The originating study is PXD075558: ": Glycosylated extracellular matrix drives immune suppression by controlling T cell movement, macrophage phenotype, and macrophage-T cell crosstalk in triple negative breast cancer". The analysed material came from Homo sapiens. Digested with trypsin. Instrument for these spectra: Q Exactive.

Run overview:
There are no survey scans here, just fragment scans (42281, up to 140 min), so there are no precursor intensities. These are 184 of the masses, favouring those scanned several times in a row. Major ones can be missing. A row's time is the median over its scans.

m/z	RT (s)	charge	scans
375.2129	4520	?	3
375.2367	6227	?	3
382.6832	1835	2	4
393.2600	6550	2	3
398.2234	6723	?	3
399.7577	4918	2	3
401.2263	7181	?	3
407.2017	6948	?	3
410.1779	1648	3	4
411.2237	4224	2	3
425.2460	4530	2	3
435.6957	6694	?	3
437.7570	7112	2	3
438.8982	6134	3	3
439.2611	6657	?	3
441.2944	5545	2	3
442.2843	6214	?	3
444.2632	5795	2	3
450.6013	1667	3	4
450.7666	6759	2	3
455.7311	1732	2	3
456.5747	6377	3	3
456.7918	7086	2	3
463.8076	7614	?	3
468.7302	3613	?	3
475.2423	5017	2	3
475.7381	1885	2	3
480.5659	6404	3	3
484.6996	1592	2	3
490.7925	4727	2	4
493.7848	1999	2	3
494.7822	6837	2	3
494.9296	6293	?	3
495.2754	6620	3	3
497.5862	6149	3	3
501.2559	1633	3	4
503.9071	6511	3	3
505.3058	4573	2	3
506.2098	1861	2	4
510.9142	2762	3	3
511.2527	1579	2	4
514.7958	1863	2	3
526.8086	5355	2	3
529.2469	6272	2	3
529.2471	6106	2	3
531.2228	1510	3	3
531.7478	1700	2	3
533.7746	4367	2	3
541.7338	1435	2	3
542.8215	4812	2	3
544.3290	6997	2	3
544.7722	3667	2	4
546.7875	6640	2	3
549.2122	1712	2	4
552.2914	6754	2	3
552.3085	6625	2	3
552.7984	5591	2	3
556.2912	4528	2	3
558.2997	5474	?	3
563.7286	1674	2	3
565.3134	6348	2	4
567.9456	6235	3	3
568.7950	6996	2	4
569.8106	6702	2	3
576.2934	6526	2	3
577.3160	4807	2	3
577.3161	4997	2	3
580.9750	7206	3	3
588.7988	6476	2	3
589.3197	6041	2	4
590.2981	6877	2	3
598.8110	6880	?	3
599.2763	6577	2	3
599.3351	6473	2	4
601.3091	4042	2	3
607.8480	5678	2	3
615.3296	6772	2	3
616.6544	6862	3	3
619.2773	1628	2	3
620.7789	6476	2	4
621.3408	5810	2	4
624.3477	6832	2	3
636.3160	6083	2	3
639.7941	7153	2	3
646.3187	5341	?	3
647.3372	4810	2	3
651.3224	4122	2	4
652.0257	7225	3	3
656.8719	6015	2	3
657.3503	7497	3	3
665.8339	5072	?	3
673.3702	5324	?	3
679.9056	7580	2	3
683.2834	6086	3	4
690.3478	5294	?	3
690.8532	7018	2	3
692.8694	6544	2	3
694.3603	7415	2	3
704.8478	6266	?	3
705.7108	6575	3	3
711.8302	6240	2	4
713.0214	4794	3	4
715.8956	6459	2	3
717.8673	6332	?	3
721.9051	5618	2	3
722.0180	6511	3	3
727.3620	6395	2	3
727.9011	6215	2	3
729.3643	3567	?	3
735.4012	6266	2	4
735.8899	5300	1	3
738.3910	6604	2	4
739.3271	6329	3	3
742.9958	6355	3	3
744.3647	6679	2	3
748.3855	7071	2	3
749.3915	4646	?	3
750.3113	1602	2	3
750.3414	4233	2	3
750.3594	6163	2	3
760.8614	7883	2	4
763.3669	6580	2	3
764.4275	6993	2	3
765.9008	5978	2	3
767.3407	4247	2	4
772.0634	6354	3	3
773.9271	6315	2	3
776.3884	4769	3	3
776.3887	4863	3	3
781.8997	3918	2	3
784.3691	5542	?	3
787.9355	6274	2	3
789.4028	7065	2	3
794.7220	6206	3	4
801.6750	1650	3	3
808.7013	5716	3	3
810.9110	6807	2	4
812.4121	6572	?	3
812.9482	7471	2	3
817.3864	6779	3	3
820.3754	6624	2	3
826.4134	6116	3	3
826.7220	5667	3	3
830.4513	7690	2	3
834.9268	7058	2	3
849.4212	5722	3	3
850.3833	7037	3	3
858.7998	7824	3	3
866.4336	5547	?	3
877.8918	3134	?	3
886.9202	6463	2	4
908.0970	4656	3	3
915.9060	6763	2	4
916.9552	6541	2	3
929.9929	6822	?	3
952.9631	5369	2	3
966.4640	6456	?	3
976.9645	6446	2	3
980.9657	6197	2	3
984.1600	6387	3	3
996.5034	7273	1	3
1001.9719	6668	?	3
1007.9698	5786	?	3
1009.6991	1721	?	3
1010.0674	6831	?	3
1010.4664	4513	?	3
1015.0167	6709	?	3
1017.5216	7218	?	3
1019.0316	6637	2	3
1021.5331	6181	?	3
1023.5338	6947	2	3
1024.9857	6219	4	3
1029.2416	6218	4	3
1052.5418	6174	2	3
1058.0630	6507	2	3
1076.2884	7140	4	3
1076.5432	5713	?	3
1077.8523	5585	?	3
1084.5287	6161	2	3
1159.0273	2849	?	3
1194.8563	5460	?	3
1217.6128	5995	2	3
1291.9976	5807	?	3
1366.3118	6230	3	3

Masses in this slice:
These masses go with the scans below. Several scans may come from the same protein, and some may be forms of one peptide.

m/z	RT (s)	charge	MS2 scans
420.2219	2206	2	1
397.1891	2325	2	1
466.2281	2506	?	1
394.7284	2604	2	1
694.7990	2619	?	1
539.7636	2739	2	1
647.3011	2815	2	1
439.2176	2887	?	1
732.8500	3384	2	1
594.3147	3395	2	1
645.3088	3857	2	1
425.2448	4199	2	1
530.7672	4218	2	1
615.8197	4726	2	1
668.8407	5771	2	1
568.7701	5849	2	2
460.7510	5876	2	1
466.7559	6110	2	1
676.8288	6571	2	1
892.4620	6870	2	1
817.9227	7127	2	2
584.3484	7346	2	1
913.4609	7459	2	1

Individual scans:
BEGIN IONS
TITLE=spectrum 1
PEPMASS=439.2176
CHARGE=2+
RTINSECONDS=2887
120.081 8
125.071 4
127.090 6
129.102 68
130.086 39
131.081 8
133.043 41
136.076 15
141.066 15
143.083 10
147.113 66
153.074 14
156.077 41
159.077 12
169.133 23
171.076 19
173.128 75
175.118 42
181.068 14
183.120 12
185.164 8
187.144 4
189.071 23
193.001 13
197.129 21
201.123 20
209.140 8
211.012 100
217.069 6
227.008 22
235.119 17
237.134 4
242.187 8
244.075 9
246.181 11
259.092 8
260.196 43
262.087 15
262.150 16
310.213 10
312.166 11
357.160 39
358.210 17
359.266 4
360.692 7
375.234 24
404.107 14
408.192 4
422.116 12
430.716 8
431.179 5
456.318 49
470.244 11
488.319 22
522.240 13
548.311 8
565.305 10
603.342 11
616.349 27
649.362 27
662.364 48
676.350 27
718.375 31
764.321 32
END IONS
Fragment annotation: 129.102 is y1-H2O, 130.086 is y1-NH3, 133.043 is a1, 147.113 is y1, 242.187 is y2-H2O, 244.075 is b2-H2O, 260.196 is y2, 262.087 is b2, 310.213 is int PVL, 357.160 is int C[Carbamidomethyl]PV, 359.266 is y3, 404.107 is b3-H2O, 422.116 is b3, 456.318 is y4, 470.244 is int C[Carbamidomethyl]PVL, 616.349 is y5
Peptide matches:
1) C[Carbamidomethyl]TC[Carbamidomethyl]PVLK (0.99)

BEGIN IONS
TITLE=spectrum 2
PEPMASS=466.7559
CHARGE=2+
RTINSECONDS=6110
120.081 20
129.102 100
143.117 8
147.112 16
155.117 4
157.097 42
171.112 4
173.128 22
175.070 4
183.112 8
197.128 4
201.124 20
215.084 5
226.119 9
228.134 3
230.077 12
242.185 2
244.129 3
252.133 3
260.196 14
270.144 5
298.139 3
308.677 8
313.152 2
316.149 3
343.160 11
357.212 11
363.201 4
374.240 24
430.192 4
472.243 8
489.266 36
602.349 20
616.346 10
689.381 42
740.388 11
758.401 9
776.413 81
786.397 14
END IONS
Fragment annotation: 129.102 is a1, 147.112 is y1, 157.097 is b1, 173.128 is int SL-CO, 175.070 is int SS, 183.112 is int SL-H2O, 201.124 is int SL, 226.119 is b2-H2O, 228.134 is int NL, 230.077 is int DN, 242.185 is y2-H2O, 244.129 is b2, 260.196 is y2, 298.139 is int SLD-H2O, 313.152 is b3-H2O, 316.149 is int SLD, 343.160 is int LDN, 357.212 is y3-NH3, 374.240 is y3, 430.192 is int SLDN, 472.243 is y4-NH3, 489.266 is y4, 602.349 is y5, 689.381 is y6, 758.401 is y7-H2O, 776.413 is y7, 786.397 is b7
Peptide matches:
1) [Carbamyl]-LSSLDNLK (0.90)

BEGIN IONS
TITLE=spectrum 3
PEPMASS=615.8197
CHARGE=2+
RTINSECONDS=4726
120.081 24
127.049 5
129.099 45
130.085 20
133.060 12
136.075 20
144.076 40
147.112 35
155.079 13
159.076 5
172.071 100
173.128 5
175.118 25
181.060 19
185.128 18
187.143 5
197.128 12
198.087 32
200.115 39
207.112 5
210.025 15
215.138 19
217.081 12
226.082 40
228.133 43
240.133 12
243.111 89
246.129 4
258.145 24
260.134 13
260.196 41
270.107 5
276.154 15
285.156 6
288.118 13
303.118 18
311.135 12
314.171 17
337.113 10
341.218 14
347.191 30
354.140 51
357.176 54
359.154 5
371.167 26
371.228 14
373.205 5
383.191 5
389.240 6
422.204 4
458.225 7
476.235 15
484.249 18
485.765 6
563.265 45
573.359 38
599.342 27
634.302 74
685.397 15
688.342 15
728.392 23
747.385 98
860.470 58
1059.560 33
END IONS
Fragment annotation: 130.085 is y1-NH3, 144.076 is a1, 147.112 is y1, 159.076 is int AS, 172.071 is b1, 185.128 is int LA, 217.081 is int SE, 226.082 is b2-NH3, 243.111 is b2, 258.145 is y2-H2O, 270.107 is int ASE-H2O, 276.154 is y2, 288.118 is int ASE, 347.191 is y3, 354.140 is b3-NH3, 359.154 is int ASEA, 371.167 is b3, 458.225 is y4-H2O, 476.235 is y4, 484.249 is b4, 485.765 is y9-H2O 2+, 563.265 is y5, 634.302 is y6, 747.385 is y7, 860.470 is y8, 1059.560 is y10
Peptide matches:
1) [Carbamyl]-QAQILASEAEK (0.90)

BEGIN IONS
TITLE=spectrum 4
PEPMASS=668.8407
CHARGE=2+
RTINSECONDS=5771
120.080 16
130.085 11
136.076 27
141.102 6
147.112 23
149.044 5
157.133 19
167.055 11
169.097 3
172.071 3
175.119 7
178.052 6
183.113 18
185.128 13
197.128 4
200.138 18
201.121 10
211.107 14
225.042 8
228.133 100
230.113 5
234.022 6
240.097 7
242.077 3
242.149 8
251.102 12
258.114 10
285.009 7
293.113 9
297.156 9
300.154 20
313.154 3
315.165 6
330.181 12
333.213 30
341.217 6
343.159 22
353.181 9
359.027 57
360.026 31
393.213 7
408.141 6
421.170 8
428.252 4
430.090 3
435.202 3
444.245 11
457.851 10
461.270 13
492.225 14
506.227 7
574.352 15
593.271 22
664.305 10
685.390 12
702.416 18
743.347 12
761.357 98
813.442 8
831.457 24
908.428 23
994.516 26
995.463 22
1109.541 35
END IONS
Fragment annotation: 130.085 is y1-NH3, 136.076 is imm(Y), 147.112 is y1, 200.138 is a2, 228.133 is b2, 242.149 is int QL, 293.113 is int YE, 315.165 is a3, 333.213 is y3, 343.159 is b3, 408.141 is int DYE, 421.170 is int YEQ, 428.252 is int LQSV, 444.245 is y4-NH3, 461.270 is y4, 506.227 is b4, 574.352 is y5, 685.390 is y6-NH3, 702.416 is y6, 813.442 is y7-H2O, 831.457 is y7, 994.516 is y8, 1109.541 is y9
Peptide matches:
1) [Carbamyl]-ALDYEQLQSVK (0.75)

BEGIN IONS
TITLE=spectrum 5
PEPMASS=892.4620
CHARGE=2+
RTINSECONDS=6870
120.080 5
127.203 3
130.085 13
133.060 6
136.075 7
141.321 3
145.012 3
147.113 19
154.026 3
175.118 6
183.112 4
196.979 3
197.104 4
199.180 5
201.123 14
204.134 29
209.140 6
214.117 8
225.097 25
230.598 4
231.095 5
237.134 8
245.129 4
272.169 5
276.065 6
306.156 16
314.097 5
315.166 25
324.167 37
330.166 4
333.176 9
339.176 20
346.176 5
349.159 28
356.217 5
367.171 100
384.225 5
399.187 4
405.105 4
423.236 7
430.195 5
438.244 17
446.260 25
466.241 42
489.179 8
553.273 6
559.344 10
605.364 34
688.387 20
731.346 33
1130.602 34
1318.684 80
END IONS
Fragment annotation: 130.085 is y1-NH3, 147.113 is y1, 183.112 is int SL-H2O, 197.104 is int SH-CO, 201.123 is int SL, 204.134 is y2, 209.140 is int HV-CO, 225.097 is int SH, 237.134 is int HV, 306.156 is int SHV-H2O, 315.166 is y3-H2O, 324.167 is int SHV, 330.166 is int SLE, 333.176 is y3, 339.176 is a3, 349.159 is b3-H2O, 356.217 is int LEL, 367.171 is b3, 438.244 is a4, 446.260 is y4, 466.241 is b4, 553.273 is b5, 559.344 is y5, 688.387 is y6, 1130.602 is y12, 1318.684 is y14
Peptide matches:
1) [Carbamyl]-VSHVSTGGGASLELLEGK (0.85)

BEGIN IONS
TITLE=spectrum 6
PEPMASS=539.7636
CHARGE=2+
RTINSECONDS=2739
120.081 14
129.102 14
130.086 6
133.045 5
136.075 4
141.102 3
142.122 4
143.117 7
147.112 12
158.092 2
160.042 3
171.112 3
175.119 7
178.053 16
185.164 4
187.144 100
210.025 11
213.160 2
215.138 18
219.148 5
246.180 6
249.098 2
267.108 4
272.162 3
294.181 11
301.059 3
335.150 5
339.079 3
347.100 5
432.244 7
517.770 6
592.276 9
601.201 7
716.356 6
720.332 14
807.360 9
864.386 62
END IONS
Fragment annotation: 129.102 is y1-H2O, 130.086 is y1-NH3, 143.117 is int LG-CO, 147.112 is y1, 171.112 is int LG, 187.144 is a2, 215.138 is b2, 246.180 is y2, 272.162 is b3, 347.100 is int C[Carbamidomethyl]GE, 432.244 is y4, 592.276 is y5, 720.332 is y7, 807.360 is y8, 864.386 is y9
Peptide matches:
1) TLGSGAC[Carbamidomethyl]GEVK (0.99)

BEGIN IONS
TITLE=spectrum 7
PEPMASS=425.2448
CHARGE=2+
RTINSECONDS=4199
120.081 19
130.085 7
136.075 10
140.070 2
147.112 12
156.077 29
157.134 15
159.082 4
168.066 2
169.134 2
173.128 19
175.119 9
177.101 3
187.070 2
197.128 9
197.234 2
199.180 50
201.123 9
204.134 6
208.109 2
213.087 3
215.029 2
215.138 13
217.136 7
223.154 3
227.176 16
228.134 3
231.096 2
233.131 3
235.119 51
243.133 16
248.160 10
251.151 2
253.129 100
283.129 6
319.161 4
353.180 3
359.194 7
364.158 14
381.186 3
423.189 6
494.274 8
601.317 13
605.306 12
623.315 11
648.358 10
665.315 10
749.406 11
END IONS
Fragment annotation: none
Peptide matches: no confident match

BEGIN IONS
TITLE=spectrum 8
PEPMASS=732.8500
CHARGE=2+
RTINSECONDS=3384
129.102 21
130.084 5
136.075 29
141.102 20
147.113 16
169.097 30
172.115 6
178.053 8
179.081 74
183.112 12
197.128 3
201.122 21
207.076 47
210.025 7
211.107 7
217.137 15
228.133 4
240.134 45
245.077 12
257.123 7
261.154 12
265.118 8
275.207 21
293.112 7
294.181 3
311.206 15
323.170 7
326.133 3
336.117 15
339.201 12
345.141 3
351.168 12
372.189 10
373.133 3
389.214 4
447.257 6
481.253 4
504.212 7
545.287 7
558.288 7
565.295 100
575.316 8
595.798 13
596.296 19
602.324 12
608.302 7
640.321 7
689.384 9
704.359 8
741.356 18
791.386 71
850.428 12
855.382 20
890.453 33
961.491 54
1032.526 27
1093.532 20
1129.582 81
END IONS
Fragment annotation: 129.102 is y1-H2O, 130.084 is y1-NH3, 136.075 is imm(Y), 141.102 is int PA-CO, 147.113 is y1, 169.097 is int PA, 179.081 is a1, 207.076 is b1, 240.134 is int PAA, 275.207 is y2, 336.117 is b2, 339.201 is int PAAV, 345.141 is int SEQ, 447.257 is y4, 481.253 is y9 2+, 504.212 is b4, 558.288 is y5-NH3, 565.295 is y11 2+, 575.316 is y5, 704.359 is y6, 791.386 is y7, 890.453 is y8, 961.491 is y9, 1032.526 is y10, 1129.582 is y11
Peptide matches:
1) [Carbamyl]-YEPAAVSEQGDKK (0.85)

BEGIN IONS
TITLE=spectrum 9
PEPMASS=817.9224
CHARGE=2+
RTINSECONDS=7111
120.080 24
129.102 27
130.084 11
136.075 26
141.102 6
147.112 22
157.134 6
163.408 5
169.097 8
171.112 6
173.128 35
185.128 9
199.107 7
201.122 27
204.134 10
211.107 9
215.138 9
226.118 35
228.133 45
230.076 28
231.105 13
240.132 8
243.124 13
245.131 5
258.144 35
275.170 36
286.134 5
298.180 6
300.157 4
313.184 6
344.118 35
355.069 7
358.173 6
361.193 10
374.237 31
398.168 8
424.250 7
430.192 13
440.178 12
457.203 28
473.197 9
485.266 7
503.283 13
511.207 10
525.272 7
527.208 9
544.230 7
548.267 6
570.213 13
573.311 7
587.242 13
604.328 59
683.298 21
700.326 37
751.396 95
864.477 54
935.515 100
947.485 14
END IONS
Fragment annotation: 120.080 is imm(F), 129.102 is y1-H2O, 130.084 is y1-NH3, 147.112 is y1, 157.134 is int IA-CO, 185.128 is int IA, 226.118 is b2-H2O, 228.133 is int IN, 230.076 is int ND, 258.144 is y2-NH3, 275.170 is y2, 344.118 is int NDN, 358.173 is b3, 374.237 is y3, 457.203 is int INDN, 473.197 is b4, 485.266 is y4-H2O, 503.283 is y4, 570.213 is b5-NH3, 573.311 is y10-NH3 2+, 587.242 is b5, 604.328 is y5, 683.298 is b6-NH3, 700.326 is b6, 751.396 is y6, 864.477 is y7, 935.515 is y8
Peptide matches:
1) [Carbamyl]-SINDNIAIFTEVQK (0.85)

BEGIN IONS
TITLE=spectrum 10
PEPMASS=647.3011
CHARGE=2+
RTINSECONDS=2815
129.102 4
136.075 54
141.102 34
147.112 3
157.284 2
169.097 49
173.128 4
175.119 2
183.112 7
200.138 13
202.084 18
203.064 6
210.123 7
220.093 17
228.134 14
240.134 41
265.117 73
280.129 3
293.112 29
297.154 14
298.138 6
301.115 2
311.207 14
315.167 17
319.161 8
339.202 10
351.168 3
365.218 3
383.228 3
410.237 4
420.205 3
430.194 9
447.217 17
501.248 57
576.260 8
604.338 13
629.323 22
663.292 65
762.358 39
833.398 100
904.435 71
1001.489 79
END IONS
Fragment annotation: 129.102 is y1-H2O, 136.075 is imm(Y), 141.102 is int PA-CO, 147.112 is y1, 169.097 is int PA, 240.134 is int PAA, 265.117 is a2, 280.129 is int EPA-H2O, 293.112 is b2, 298.138 is int EPA, 301.115 is int QGD, 319.161 is y3, 339.202 is int PAAV, 430.194 is y4-NH3, 447.217 is y4, 501.248 is y10 2+, 576.260 is y5, 663.292 is y6, 762.358 is y7, 833.398 is y8, 904.435 is y9, 1001.489 is y10
Peptide matches:
1) YEPAAVSEQGDK (0.99)

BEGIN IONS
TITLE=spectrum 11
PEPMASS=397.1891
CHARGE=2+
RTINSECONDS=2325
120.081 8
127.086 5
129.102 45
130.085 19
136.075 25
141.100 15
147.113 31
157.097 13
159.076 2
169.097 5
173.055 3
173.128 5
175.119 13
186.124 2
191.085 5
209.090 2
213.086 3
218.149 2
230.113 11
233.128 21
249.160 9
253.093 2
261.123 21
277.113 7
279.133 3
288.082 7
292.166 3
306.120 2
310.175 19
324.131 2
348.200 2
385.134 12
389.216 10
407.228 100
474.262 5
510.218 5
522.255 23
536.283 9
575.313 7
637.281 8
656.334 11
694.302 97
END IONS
Fragment annotation: 129.102 is a2, 130.085 is y1-NH3, 136.075 is imm(Y), 147.113 is y1, 157.097 is b2, 173.055 is int GD, 213.086 is int DP, 233.128 is int PY-CO, 261.123 is int PY, 288.082 is int GDD, 292.166 is y2-H2O, 310.175 is y2, 385.134 is int GDDP, 389.216 is y3-H2O, 407.228 is y3, 522.255 is y4, 637.281 is y5, 694.302 is y6
Peptide matches:
1) VGDDPYK (0.99)

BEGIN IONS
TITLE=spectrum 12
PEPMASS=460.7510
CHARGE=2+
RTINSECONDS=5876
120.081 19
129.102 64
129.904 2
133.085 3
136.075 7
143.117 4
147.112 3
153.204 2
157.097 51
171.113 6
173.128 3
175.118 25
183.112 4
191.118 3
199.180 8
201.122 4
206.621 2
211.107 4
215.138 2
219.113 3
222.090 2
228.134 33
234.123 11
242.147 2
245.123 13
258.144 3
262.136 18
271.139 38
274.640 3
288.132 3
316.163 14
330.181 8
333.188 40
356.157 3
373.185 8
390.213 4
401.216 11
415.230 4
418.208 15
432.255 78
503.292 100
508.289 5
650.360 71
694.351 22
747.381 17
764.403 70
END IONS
Fragment annotation: 120.081 is imm(F), 129.102 is a1, 143.117 is int AV-CO, 157.097 is b1, 171.113 is int AV, 175.118 is y1, 191.118 is int FA-CO, 219.113 is int FA, 242.147 is int AVA, 245.123 is y2-NH3, 258.144 is int VAS, 271.139 is b2, 316.163 is y3-NH3, 333.188 is y3, 390.213 is a3, 415.230 is y4-NH3, 418.208 is b3, 432.255 is y4, 503.292 is y5, 650.360 is y6, 747.381 is y7-NH3, 764.403 is y7
Peptide matches:
1) [Carbamyl]-LNFAVASR (0.90)

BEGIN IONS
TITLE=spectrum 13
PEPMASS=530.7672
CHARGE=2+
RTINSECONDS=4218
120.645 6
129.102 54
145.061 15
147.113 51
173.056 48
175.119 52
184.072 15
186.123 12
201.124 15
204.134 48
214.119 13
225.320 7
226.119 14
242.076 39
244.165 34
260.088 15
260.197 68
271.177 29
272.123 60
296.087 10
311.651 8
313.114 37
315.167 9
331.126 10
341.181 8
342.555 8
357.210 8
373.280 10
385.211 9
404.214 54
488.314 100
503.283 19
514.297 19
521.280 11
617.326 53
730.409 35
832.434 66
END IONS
Fragment annotation: 129.102 is y1-H2O, 145.061 is a1, 147.113 is y1, 173.056 is b1, 186.123 is y2-H2O, 204.134 is y2, 214.119 is int NV, 242.076 is b2-H2O, 260.088 is b2, 313.114 is b3-H2O, 315.167 is y3-H2O, 331.126 is b3, 404.214 is y4, 503.283 is y5, 617.326 is y6, 730.409 is y7
Peptide matches:
1) [Carbamyl]-ESAINVAEGK (0.90)

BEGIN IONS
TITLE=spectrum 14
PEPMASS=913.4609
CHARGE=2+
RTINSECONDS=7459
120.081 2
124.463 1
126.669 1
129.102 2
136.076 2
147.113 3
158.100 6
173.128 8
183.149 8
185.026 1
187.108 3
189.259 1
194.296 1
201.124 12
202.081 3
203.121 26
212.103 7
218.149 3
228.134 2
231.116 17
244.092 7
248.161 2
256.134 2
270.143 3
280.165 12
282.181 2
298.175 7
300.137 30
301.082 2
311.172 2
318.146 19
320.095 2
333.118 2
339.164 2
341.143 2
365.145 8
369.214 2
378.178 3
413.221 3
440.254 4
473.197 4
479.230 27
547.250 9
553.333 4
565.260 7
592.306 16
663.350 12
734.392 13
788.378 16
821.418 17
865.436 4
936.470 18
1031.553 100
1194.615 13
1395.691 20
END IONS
Fragment annotation: 129.102 is y1-H2O, 136.076 is imm(Y), 147.113 is y1, 187.108 is int VS, 201.124 is y2-NH3, 202.081 is int SN, 203.121 is a2, 218.149 is y2, 231.116 is b2, 280.165 is int PLS-H2O, 298.175 is int PLS, 300.137 is b3-H2O, 318.146 is b3, 365.145 is int SNY, 369.214 is int PLSA, 378.178 is y3, 413.221 is b4-H2O, 479.230 is y4, 553.333 is int PLSAAL, 592.306 is y5, 663.350 is y6, 734.392 is y7, 821.418 is y8, 1031.553 is y10, 1194.615 is y11, 1395.691 is y13
Peptide matches:
1) MVSISNYPLSAALTC[Carbamidomethyl]AK (0.99)

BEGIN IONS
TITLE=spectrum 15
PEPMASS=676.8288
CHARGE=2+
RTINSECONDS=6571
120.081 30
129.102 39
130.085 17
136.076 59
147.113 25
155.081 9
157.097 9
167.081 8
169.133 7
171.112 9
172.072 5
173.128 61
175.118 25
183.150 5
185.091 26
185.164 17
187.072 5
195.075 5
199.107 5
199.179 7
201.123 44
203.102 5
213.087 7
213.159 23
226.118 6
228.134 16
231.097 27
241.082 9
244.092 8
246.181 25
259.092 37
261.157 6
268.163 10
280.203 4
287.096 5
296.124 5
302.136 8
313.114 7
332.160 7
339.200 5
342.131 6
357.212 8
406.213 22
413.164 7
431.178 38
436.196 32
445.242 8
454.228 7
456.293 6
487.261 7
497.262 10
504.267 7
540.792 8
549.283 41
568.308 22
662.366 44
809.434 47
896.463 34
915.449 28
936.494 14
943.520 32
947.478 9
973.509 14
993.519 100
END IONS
Fragment annotation: 120.081 is imm(F), 175.118 is y1, 231.097 is a2, 241.082 is b2-H2O, 259.092 is b2, 332.160 is int PSF, 342.131 is b3-H2O, 436.196 is y3, 445.242 is int PSFL, 497.262 is y8 2+, 549.283 is y4, 662.366 is y5, 809.434 is y6, 896.463 is y7, 993.519 is y8
Peptide matches:
1) EETPSFLITC[Carbamidomethyl]R (0.99)

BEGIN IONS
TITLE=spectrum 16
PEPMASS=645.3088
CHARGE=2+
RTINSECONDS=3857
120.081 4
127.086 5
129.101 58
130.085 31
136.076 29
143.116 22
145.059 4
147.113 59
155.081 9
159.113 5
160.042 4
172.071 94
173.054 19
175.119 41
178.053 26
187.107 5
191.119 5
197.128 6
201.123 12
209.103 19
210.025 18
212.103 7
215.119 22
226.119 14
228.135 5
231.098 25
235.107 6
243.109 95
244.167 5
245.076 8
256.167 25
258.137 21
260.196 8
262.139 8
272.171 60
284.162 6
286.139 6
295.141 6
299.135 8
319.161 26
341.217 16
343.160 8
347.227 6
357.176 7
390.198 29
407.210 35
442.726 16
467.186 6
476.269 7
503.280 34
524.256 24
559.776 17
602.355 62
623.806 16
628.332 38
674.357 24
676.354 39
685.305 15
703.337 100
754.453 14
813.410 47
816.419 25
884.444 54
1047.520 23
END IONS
Fragment annotation: 129.101 is y1-H2O, 130.085 is y1-NH3, 136.076 is imm(Y), 147.113 is y1, 172.071 is b2, 201.123 is int SI, 209.103 is int AH, 235.107 is int AY, 243.109 is b3, 260.196 is y2, 343.160 is b7 2+, 347.227 is y3, 407.210 is y7 2+, 442.726 is y8 2+, 467.186 is int HAEE, 476.269 is y4, 524.256 is y9 2+, 559.776 is y10 2+, 676.354 is y6, 685.305 is b7, 813.410 is y7, 884.444 is y8, 1047.520 is y9
Peptide matches:
1) [Carbamyl]-GAAYAHAEESIK (0.80)

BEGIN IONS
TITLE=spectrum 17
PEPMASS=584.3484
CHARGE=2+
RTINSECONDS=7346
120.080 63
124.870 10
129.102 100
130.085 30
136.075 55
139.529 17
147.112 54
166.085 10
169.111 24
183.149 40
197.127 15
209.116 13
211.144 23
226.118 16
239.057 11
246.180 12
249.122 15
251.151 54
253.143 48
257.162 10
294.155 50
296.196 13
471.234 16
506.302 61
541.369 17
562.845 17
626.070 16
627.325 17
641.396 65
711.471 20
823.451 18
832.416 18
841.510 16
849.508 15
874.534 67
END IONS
Fragment annotation: 129.102 is a1, 130.085 is y1-NH3, 136.075 is imm(Y), 147.112 is y1, 183.149 is int LP-CO, 197.127 is int PV, 211.144 is int LP, 246.180 is y2, 294.155 is b2, 296.196 is int PVV, 471.234 is int HYGL, 506.302 is y9 2+, 541.369 is y5, 627.325 is b5, 711.471 is y7, 823.451 is b7, 874.534 is y8
Peptide matches:
1) [Carbamyl]-LHYGLPVVVK (0.85)

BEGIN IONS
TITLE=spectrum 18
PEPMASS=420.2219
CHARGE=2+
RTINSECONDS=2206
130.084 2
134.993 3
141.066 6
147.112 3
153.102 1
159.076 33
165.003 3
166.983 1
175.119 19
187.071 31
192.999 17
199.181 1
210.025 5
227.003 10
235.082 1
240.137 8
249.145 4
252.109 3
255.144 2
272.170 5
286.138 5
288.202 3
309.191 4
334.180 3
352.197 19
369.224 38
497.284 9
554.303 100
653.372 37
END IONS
Fragment annotation: 159.076 is a2, 175.119 is y1, 187.071 is b2, 249.145 is y4 2+, 255.144 is y2-NH3, 272.170 is y2, 286.138 is b3, 352.197 is y3-NH3, 369.224 is y3, 497.284 is y4, 554.303 is y5, 653.372 is y6
Peptide matches:
1) DAVGQPPR (0.99)

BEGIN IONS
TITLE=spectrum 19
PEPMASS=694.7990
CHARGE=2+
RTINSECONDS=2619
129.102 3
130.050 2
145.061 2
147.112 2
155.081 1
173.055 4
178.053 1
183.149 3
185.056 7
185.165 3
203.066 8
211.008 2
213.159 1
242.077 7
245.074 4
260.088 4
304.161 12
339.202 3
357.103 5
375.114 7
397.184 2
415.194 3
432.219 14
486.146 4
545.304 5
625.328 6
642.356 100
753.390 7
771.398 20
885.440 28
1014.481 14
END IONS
Fragment annotation: 145.061 is int SG, 173.055 is int GD, 185.056 is b2-H2O, 203.066 is b2, 242.077 is b3-H2O, 245.074 is int DE, 260.088 is b3, 304.161 is y2, 339.202 is int PIQ, 357.103 is b4-H2O, 375.114 is b4, 415.194 is y3-NH3, 432.219 is y3, 486.146 is b5-H2O, 545.304 is y4, 625.328 is y5-NH3, 642.356 is y5, 753.390 is y6-H2O, 771.398 is y6, 885.440 is y7, 1014.481 is y8
Peptide matches:
1) DSGDENEPIQER (0.99)

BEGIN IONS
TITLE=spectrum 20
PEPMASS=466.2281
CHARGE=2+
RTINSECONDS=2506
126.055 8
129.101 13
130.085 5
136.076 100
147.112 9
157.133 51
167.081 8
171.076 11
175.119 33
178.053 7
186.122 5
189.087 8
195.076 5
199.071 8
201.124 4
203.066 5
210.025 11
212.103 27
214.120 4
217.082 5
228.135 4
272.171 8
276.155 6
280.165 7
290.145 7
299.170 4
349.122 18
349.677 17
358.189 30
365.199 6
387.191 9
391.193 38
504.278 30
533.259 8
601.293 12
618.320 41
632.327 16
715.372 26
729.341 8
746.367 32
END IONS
Fragment annotation: 175.119 is y1, 189.087 is a2, 199.071 is b2-H2O, 217.082 is b2, 290.145 is y2, 349.677 is y6-NH3 2+, 358.189 is y6 2+, 391.193 is y3, 504.278 is y4, 601.293 is y5-NH3, 618.320 is y5, 715.372 is y6
Peptide matches:
1) ESPNITDR (0.99)

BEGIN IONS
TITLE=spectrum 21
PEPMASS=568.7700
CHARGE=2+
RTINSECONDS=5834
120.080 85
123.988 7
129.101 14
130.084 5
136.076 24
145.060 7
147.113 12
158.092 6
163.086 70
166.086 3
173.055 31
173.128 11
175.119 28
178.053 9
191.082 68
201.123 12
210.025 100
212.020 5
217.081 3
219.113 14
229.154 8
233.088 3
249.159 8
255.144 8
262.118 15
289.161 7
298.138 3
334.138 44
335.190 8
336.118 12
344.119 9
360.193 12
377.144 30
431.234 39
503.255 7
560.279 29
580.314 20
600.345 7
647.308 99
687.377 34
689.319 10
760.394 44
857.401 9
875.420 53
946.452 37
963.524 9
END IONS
Fragment annotation: 120.080 is imm(F), 158.092 is y1-NH3, 163.086 is a1, 173.128 is int LS-CO, 175.119 is y1, 191.082 is b1, 201.123 is int LS, 217.081 is int SE, 262.118 is b2, 289.161 is y2, 377.144 is b3, 431.234 is y4, 560.279 is y5, 647.308 is y6, 760.394 is y7, 857.401 is y8-H2O, 875.420 is y8, 946.452 is y9
Peptide matches:
1) [Carbamyl]-FADLSEAANR (0.90)

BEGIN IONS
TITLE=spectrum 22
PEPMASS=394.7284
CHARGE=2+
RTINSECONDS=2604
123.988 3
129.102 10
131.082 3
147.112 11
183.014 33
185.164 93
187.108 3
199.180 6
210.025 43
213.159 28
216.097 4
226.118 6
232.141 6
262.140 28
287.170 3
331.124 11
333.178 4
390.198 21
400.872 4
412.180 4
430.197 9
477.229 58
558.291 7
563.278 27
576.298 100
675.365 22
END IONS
Fragment annotation: 129.102 is y1-H2O, 147.112 is y1, 185.164 is a2, 187.108 is int VS, 213.159 is b2, 216.097 is int SGA, 262.140 is y2, 331.124 is int SGAD, 333.178 is y3, 390.198 is y4, 477.229 is y5, 558.291 is y6-H2O, 576.298 is y6, 675.365 is y7
Peptide matches:
1) LVVSGADK (0.99)

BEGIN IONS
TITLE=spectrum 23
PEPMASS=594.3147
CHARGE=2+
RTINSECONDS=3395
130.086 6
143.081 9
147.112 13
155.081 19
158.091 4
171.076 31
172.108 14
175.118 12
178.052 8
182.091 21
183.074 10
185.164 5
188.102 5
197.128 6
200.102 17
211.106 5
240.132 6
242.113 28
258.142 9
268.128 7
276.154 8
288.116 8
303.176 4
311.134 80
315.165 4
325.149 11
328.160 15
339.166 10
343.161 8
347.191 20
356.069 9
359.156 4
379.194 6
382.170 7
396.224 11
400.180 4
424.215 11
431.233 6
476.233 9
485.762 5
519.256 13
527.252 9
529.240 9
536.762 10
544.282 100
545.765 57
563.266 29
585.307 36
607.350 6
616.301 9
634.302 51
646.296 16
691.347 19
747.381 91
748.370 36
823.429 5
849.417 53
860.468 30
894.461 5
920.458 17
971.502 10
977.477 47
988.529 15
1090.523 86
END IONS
Compared with scan 3, this peptide measures about 43.01 Da lighter. Recurring here: that scan's y1, y2, y3, y4, y5, y6, y7 and y8. Moved by the same mass: that scan's b2 to 200.102, b3 to 328.160.
Fragment annotation: 130.086 is y1-NH3, 147.112 is y1, 172.108 is a2, 182.091 is b2-H2O, 183.074 is b2-NH3, 200.102 is b2, 258.142 is y2-H2O, 276.154 is y2, 288.116 is int ASE, 311.134 is b3-NH3, 328.160 is b3, 347.191 is y3, 359.156 is int ASEA, 424.215 is b4-NH3, 476.233 is y4, 485.762 is y9-H2O 2+, 563.266 is y5, 585.307 is precursor-H2O 2+, 607.350 is b6-H2O, 634.302 is y6, 747.381 is y7, 823.429 is b8-H2O, 860.468 is y8, 894.461 is b9-H2O, 971.502 is y9-NH3, 988.529 is y9
Peptide matches:
1) QAQILASEAEK (0.99)

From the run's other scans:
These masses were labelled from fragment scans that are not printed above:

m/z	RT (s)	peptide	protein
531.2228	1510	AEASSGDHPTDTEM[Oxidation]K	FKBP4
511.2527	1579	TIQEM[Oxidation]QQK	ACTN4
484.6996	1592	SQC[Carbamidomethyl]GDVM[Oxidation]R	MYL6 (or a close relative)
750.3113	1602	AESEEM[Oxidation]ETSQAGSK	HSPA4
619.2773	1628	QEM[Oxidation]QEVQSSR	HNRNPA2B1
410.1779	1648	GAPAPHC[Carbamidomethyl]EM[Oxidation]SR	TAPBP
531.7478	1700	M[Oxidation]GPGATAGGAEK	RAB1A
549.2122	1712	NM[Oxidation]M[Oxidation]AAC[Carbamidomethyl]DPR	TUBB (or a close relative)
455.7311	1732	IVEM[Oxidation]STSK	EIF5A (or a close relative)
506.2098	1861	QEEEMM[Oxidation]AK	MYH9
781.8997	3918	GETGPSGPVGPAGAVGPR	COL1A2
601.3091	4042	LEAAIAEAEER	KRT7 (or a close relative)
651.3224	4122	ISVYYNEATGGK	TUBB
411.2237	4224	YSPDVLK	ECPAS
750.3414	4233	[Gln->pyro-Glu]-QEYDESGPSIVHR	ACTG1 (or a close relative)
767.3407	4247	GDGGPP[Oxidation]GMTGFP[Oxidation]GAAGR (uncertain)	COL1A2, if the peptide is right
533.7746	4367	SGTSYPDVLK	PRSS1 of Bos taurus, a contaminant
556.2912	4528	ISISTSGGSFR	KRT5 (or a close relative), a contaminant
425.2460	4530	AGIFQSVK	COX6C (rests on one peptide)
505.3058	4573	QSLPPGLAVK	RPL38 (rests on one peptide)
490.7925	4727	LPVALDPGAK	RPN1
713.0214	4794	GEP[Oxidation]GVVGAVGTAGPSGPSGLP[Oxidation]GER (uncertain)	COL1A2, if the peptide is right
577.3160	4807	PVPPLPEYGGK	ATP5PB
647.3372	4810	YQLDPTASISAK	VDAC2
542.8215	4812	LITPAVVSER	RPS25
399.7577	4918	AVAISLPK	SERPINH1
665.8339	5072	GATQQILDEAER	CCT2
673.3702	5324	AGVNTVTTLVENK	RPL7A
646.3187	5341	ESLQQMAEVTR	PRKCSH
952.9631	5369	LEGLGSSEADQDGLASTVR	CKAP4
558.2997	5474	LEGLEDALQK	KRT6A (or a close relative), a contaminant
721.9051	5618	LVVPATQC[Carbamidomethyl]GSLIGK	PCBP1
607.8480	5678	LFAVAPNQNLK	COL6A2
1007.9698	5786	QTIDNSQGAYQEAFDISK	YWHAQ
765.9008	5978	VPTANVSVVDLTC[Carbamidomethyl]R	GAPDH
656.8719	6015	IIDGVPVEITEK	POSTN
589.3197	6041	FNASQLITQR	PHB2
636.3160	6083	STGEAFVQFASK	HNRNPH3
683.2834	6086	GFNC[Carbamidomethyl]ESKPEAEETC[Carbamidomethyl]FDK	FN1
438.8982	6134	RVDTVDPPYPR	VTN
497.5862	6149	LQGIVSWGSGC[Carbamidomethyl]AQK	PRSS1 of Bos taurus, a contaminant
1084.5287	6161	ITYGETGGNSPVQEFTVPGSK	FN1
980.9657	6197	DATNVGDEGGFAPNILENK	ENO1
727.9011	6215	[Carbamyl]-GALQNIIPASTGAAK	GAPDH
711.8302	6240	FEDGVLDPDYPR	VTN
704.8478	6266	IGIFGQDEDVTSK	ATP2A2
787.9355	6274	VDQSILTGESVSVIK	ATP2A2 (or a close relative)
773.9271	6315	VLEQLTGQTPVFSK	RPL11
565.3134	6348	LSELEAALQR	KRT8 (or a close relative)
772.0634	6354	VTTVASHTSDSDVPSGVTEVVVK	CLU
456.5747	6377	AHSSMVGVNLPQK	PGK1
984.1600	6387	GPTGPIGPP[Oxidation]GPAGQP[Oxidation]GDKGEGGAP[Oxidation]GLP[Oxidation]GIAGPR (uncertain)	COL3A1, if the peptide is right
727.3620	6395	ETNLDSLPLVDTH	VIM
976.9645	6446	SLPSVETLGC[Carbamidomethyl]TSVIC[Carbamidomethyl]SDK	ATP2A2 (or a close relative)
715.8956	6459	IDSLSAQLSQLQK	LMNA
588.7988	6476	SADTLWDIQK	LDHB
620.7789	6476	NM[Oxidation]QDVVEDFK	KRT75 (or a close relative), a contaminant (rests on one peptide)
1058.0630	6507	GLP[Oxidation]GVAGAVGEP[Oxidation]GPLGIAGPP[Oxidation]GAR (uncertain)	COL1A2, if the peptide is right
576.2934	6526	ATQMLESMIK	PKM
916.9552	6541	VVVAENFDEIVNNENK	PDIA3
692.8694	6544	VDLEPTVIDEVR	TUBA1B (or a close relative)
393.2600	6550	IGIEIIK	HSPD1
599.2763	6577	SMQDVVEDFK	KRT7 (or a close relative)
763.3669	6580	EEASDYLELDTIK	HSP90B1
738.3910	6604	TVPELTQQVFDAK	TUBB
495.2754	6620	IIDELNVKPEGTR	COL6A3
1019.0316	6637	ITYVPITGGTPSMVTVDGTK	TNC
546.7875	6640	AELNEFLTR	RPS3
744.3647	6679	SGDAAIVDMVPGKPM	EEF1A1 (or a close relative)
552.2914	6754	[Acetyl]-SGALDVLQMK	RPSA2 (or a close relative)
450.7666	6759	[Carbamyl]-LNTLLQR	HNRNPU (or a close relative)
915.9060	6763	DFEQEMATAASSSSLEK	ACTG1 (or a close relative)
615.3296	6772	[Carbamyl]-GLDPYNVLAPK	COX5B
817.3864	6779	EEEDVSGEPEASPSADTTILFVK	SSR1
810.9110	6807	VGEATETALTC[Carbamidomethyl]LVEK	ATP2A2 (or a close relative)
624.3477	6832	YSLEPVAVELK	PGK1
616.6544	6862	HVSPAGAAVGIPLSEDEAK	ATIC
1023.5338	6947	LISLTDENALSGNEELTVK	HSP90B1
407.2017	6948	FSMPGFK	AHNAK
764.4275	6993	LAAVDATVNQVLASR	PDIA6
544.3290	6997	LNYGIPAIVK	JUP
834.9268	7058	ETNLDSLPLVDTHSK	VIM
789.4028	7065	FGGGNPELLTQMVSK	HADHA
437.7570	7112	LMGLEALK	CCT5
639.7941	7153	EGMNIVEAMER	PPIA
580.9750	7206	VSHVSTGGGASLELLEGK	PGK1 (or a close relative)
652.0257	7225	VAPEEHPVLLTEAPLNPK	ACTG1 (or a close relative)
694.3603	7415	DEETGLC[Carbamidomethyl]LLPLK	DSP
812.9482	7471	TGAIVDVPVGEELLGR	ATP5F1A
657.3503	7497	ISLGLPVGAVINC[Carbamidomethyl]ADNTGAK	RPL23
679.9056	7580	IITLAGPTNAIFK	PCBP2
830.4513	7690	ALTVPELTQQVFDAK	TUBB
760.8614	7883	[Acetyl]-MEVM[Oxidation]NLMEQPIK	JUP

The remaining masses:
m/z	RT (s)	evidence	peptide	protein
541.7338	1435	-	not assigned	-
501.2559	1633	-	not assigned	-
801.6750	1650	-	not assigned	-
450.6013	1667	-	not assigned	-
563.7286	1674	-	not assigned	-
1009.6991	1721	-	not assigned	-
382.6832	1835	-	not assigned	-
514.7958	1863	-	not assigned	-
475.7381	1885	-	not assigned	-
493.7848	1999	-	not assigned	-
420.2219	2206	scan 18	DAVGQPPR	SUN1
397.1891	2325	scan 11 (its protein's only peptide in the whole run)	VGDDPYK	GALNT14 (rests on one peptide)
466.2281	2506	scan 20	ESPNITDR	IARS1
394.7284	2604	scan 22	LVVSGADK	DSG3
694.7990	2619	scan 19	DSGDENEPIQER	PALLD
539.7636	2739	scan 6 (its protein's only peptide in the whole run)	TLGSGAC[Carbamidomethyl]GEVK	CHEK2 (rests on one peptide)
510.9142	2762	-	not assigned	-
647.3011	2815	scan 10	YEPAAVSEQGDK	ATP1A1
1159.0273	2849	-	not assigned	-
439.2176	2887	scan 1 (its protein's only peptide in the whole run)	C[Carbamidomethyl]TC[Carbamidomethyl]PVLK	CHD3 (rests on one peptide)
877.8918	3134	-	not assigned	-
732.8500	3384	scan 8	[Carbamyl]-YEPAAVSEQGDKK	ATP1A1
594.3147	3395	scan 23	QAQILASEAEK	STOML2
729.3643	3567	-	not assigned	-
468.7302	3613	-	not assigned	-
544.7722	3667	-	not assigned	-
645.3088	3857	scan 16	[Carbamyl]-GAAYAHAEESIK (uncertain)	HACL1, if the peptide is right
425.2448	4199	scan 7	not assigned	-
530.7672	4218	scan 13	[Carbamyl]-ESAINVAEGK	STOML2
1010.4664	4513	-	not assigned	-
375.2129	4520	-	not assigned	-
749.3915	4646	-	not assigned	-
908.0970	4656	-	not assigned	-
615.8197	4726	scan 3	[Carbamyl]-QAQILASEAEK	STOML2
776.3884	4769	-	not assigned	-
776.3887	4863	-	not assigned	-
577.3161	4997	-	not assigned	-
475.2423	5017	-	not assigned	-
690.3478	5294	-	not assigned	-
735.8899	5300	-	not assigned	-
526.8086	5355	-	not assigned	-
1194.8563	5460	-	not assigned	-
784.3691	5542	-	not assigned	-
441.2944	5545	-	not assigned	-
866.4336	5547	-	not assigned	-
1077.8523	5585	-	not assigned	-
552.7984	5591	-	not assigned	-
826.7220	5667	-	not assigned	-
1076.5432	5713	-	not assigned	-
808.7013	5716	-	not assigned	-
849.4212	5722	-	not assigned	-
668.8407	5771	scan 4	[Carbamyl]-ALDYEQLQSVK (uncertain)	DSG3, if the peptide is right
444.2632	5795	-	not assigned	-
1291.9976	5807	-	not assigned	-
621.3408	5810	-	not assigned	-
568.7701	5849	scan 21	[Carbamyl]-FADLSEAANR	VIM
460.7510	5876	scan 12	[Carbamyl]-LNFAVASR	PDIA3
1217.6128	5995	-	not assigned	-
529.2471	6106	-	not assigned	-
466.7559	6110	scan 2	[Carbamyl]-LSSLDNLK	CKAP4
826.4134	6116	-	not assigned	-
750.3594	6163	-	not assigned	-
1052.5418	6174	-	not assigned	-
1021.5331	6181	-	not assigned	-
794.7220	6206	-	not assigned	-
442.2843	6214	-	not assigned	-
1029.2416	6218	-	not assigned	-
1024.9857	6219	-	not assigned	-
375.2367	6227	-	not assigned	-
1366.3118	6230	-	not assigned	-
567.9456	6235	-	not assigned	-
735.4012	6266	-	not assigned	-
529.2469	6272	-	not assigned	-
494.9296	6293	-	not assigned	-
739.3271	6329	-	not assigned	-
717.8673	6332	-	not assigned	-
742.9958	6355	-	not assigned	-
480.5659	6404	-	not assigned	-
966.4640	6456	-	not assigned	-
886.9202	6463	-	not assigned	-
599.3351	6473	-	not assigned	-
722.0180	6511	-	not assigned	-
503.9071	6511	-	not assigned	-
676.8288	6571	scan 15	EETPSFLITC[Carbamidomethyl]R	DSG3
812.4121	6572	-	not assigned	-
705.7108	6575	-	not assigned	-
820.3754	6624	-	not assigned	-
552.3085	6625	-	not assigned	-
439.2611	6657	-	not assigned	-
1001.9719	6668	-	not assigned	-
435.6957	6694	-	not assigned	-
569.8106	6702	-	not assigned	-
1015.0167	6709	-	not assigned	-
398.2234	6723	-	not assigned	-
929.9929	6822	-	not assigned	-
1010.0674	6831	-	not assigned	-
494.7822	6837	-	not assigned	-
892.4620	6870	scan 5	[Carbamyl]-VSHVSTGGGASLELLEGK	PGK1 (or a close relative)
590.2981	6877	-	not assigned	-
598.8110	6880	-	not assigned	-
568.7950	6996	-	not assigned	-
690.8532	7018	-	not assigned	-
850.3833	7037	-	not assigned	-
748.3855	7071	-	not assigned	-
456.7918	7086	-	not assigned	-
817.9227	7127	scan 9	[Carbamyl]-SINDNIAIFTEVQK	CKAP4
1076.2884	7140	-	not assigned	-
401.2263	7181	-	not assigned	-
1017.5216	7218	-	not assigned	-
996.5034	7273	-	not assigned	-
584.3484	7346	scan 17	[Carbamyl]-LHYGLPVVVK	CTNNB1
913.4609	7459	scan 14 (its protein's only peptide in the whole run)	MVSISNYPLSAALTC[Carbamidomethyl]AK	EMG1 (rests on one peptide)
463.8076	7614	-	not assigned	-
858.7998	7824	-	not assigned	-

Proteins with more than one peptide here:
- Scans 2 and 9: 2 peptides of Cytoskeleton-associated protein 4 (CKAP4, Q07065). These scans cover residues 247-260 and 533-540 of its 602 residues.
- Scans 3, 13 and 23: 2 peptides of Stomatin-like protein 2, mitochondrial (STOML2, Q9UJZ1). These scans cover residues 212-221 and 223-233 of its 356 residues.
- Scans 8 and 10: 2 peptides of Sodium/potassium-transporting ATPase subunit alpha-1 (ATP1A1, P05023). These scans cover residues 10-22 of its 1023 residues.
- Scans 15 and 22: 2 peptides of Desmoglein-3 (DSG3, P32926). These scans cover residues 118-128 and 235-242 of its 999 residues. Scan 4 may belong here too.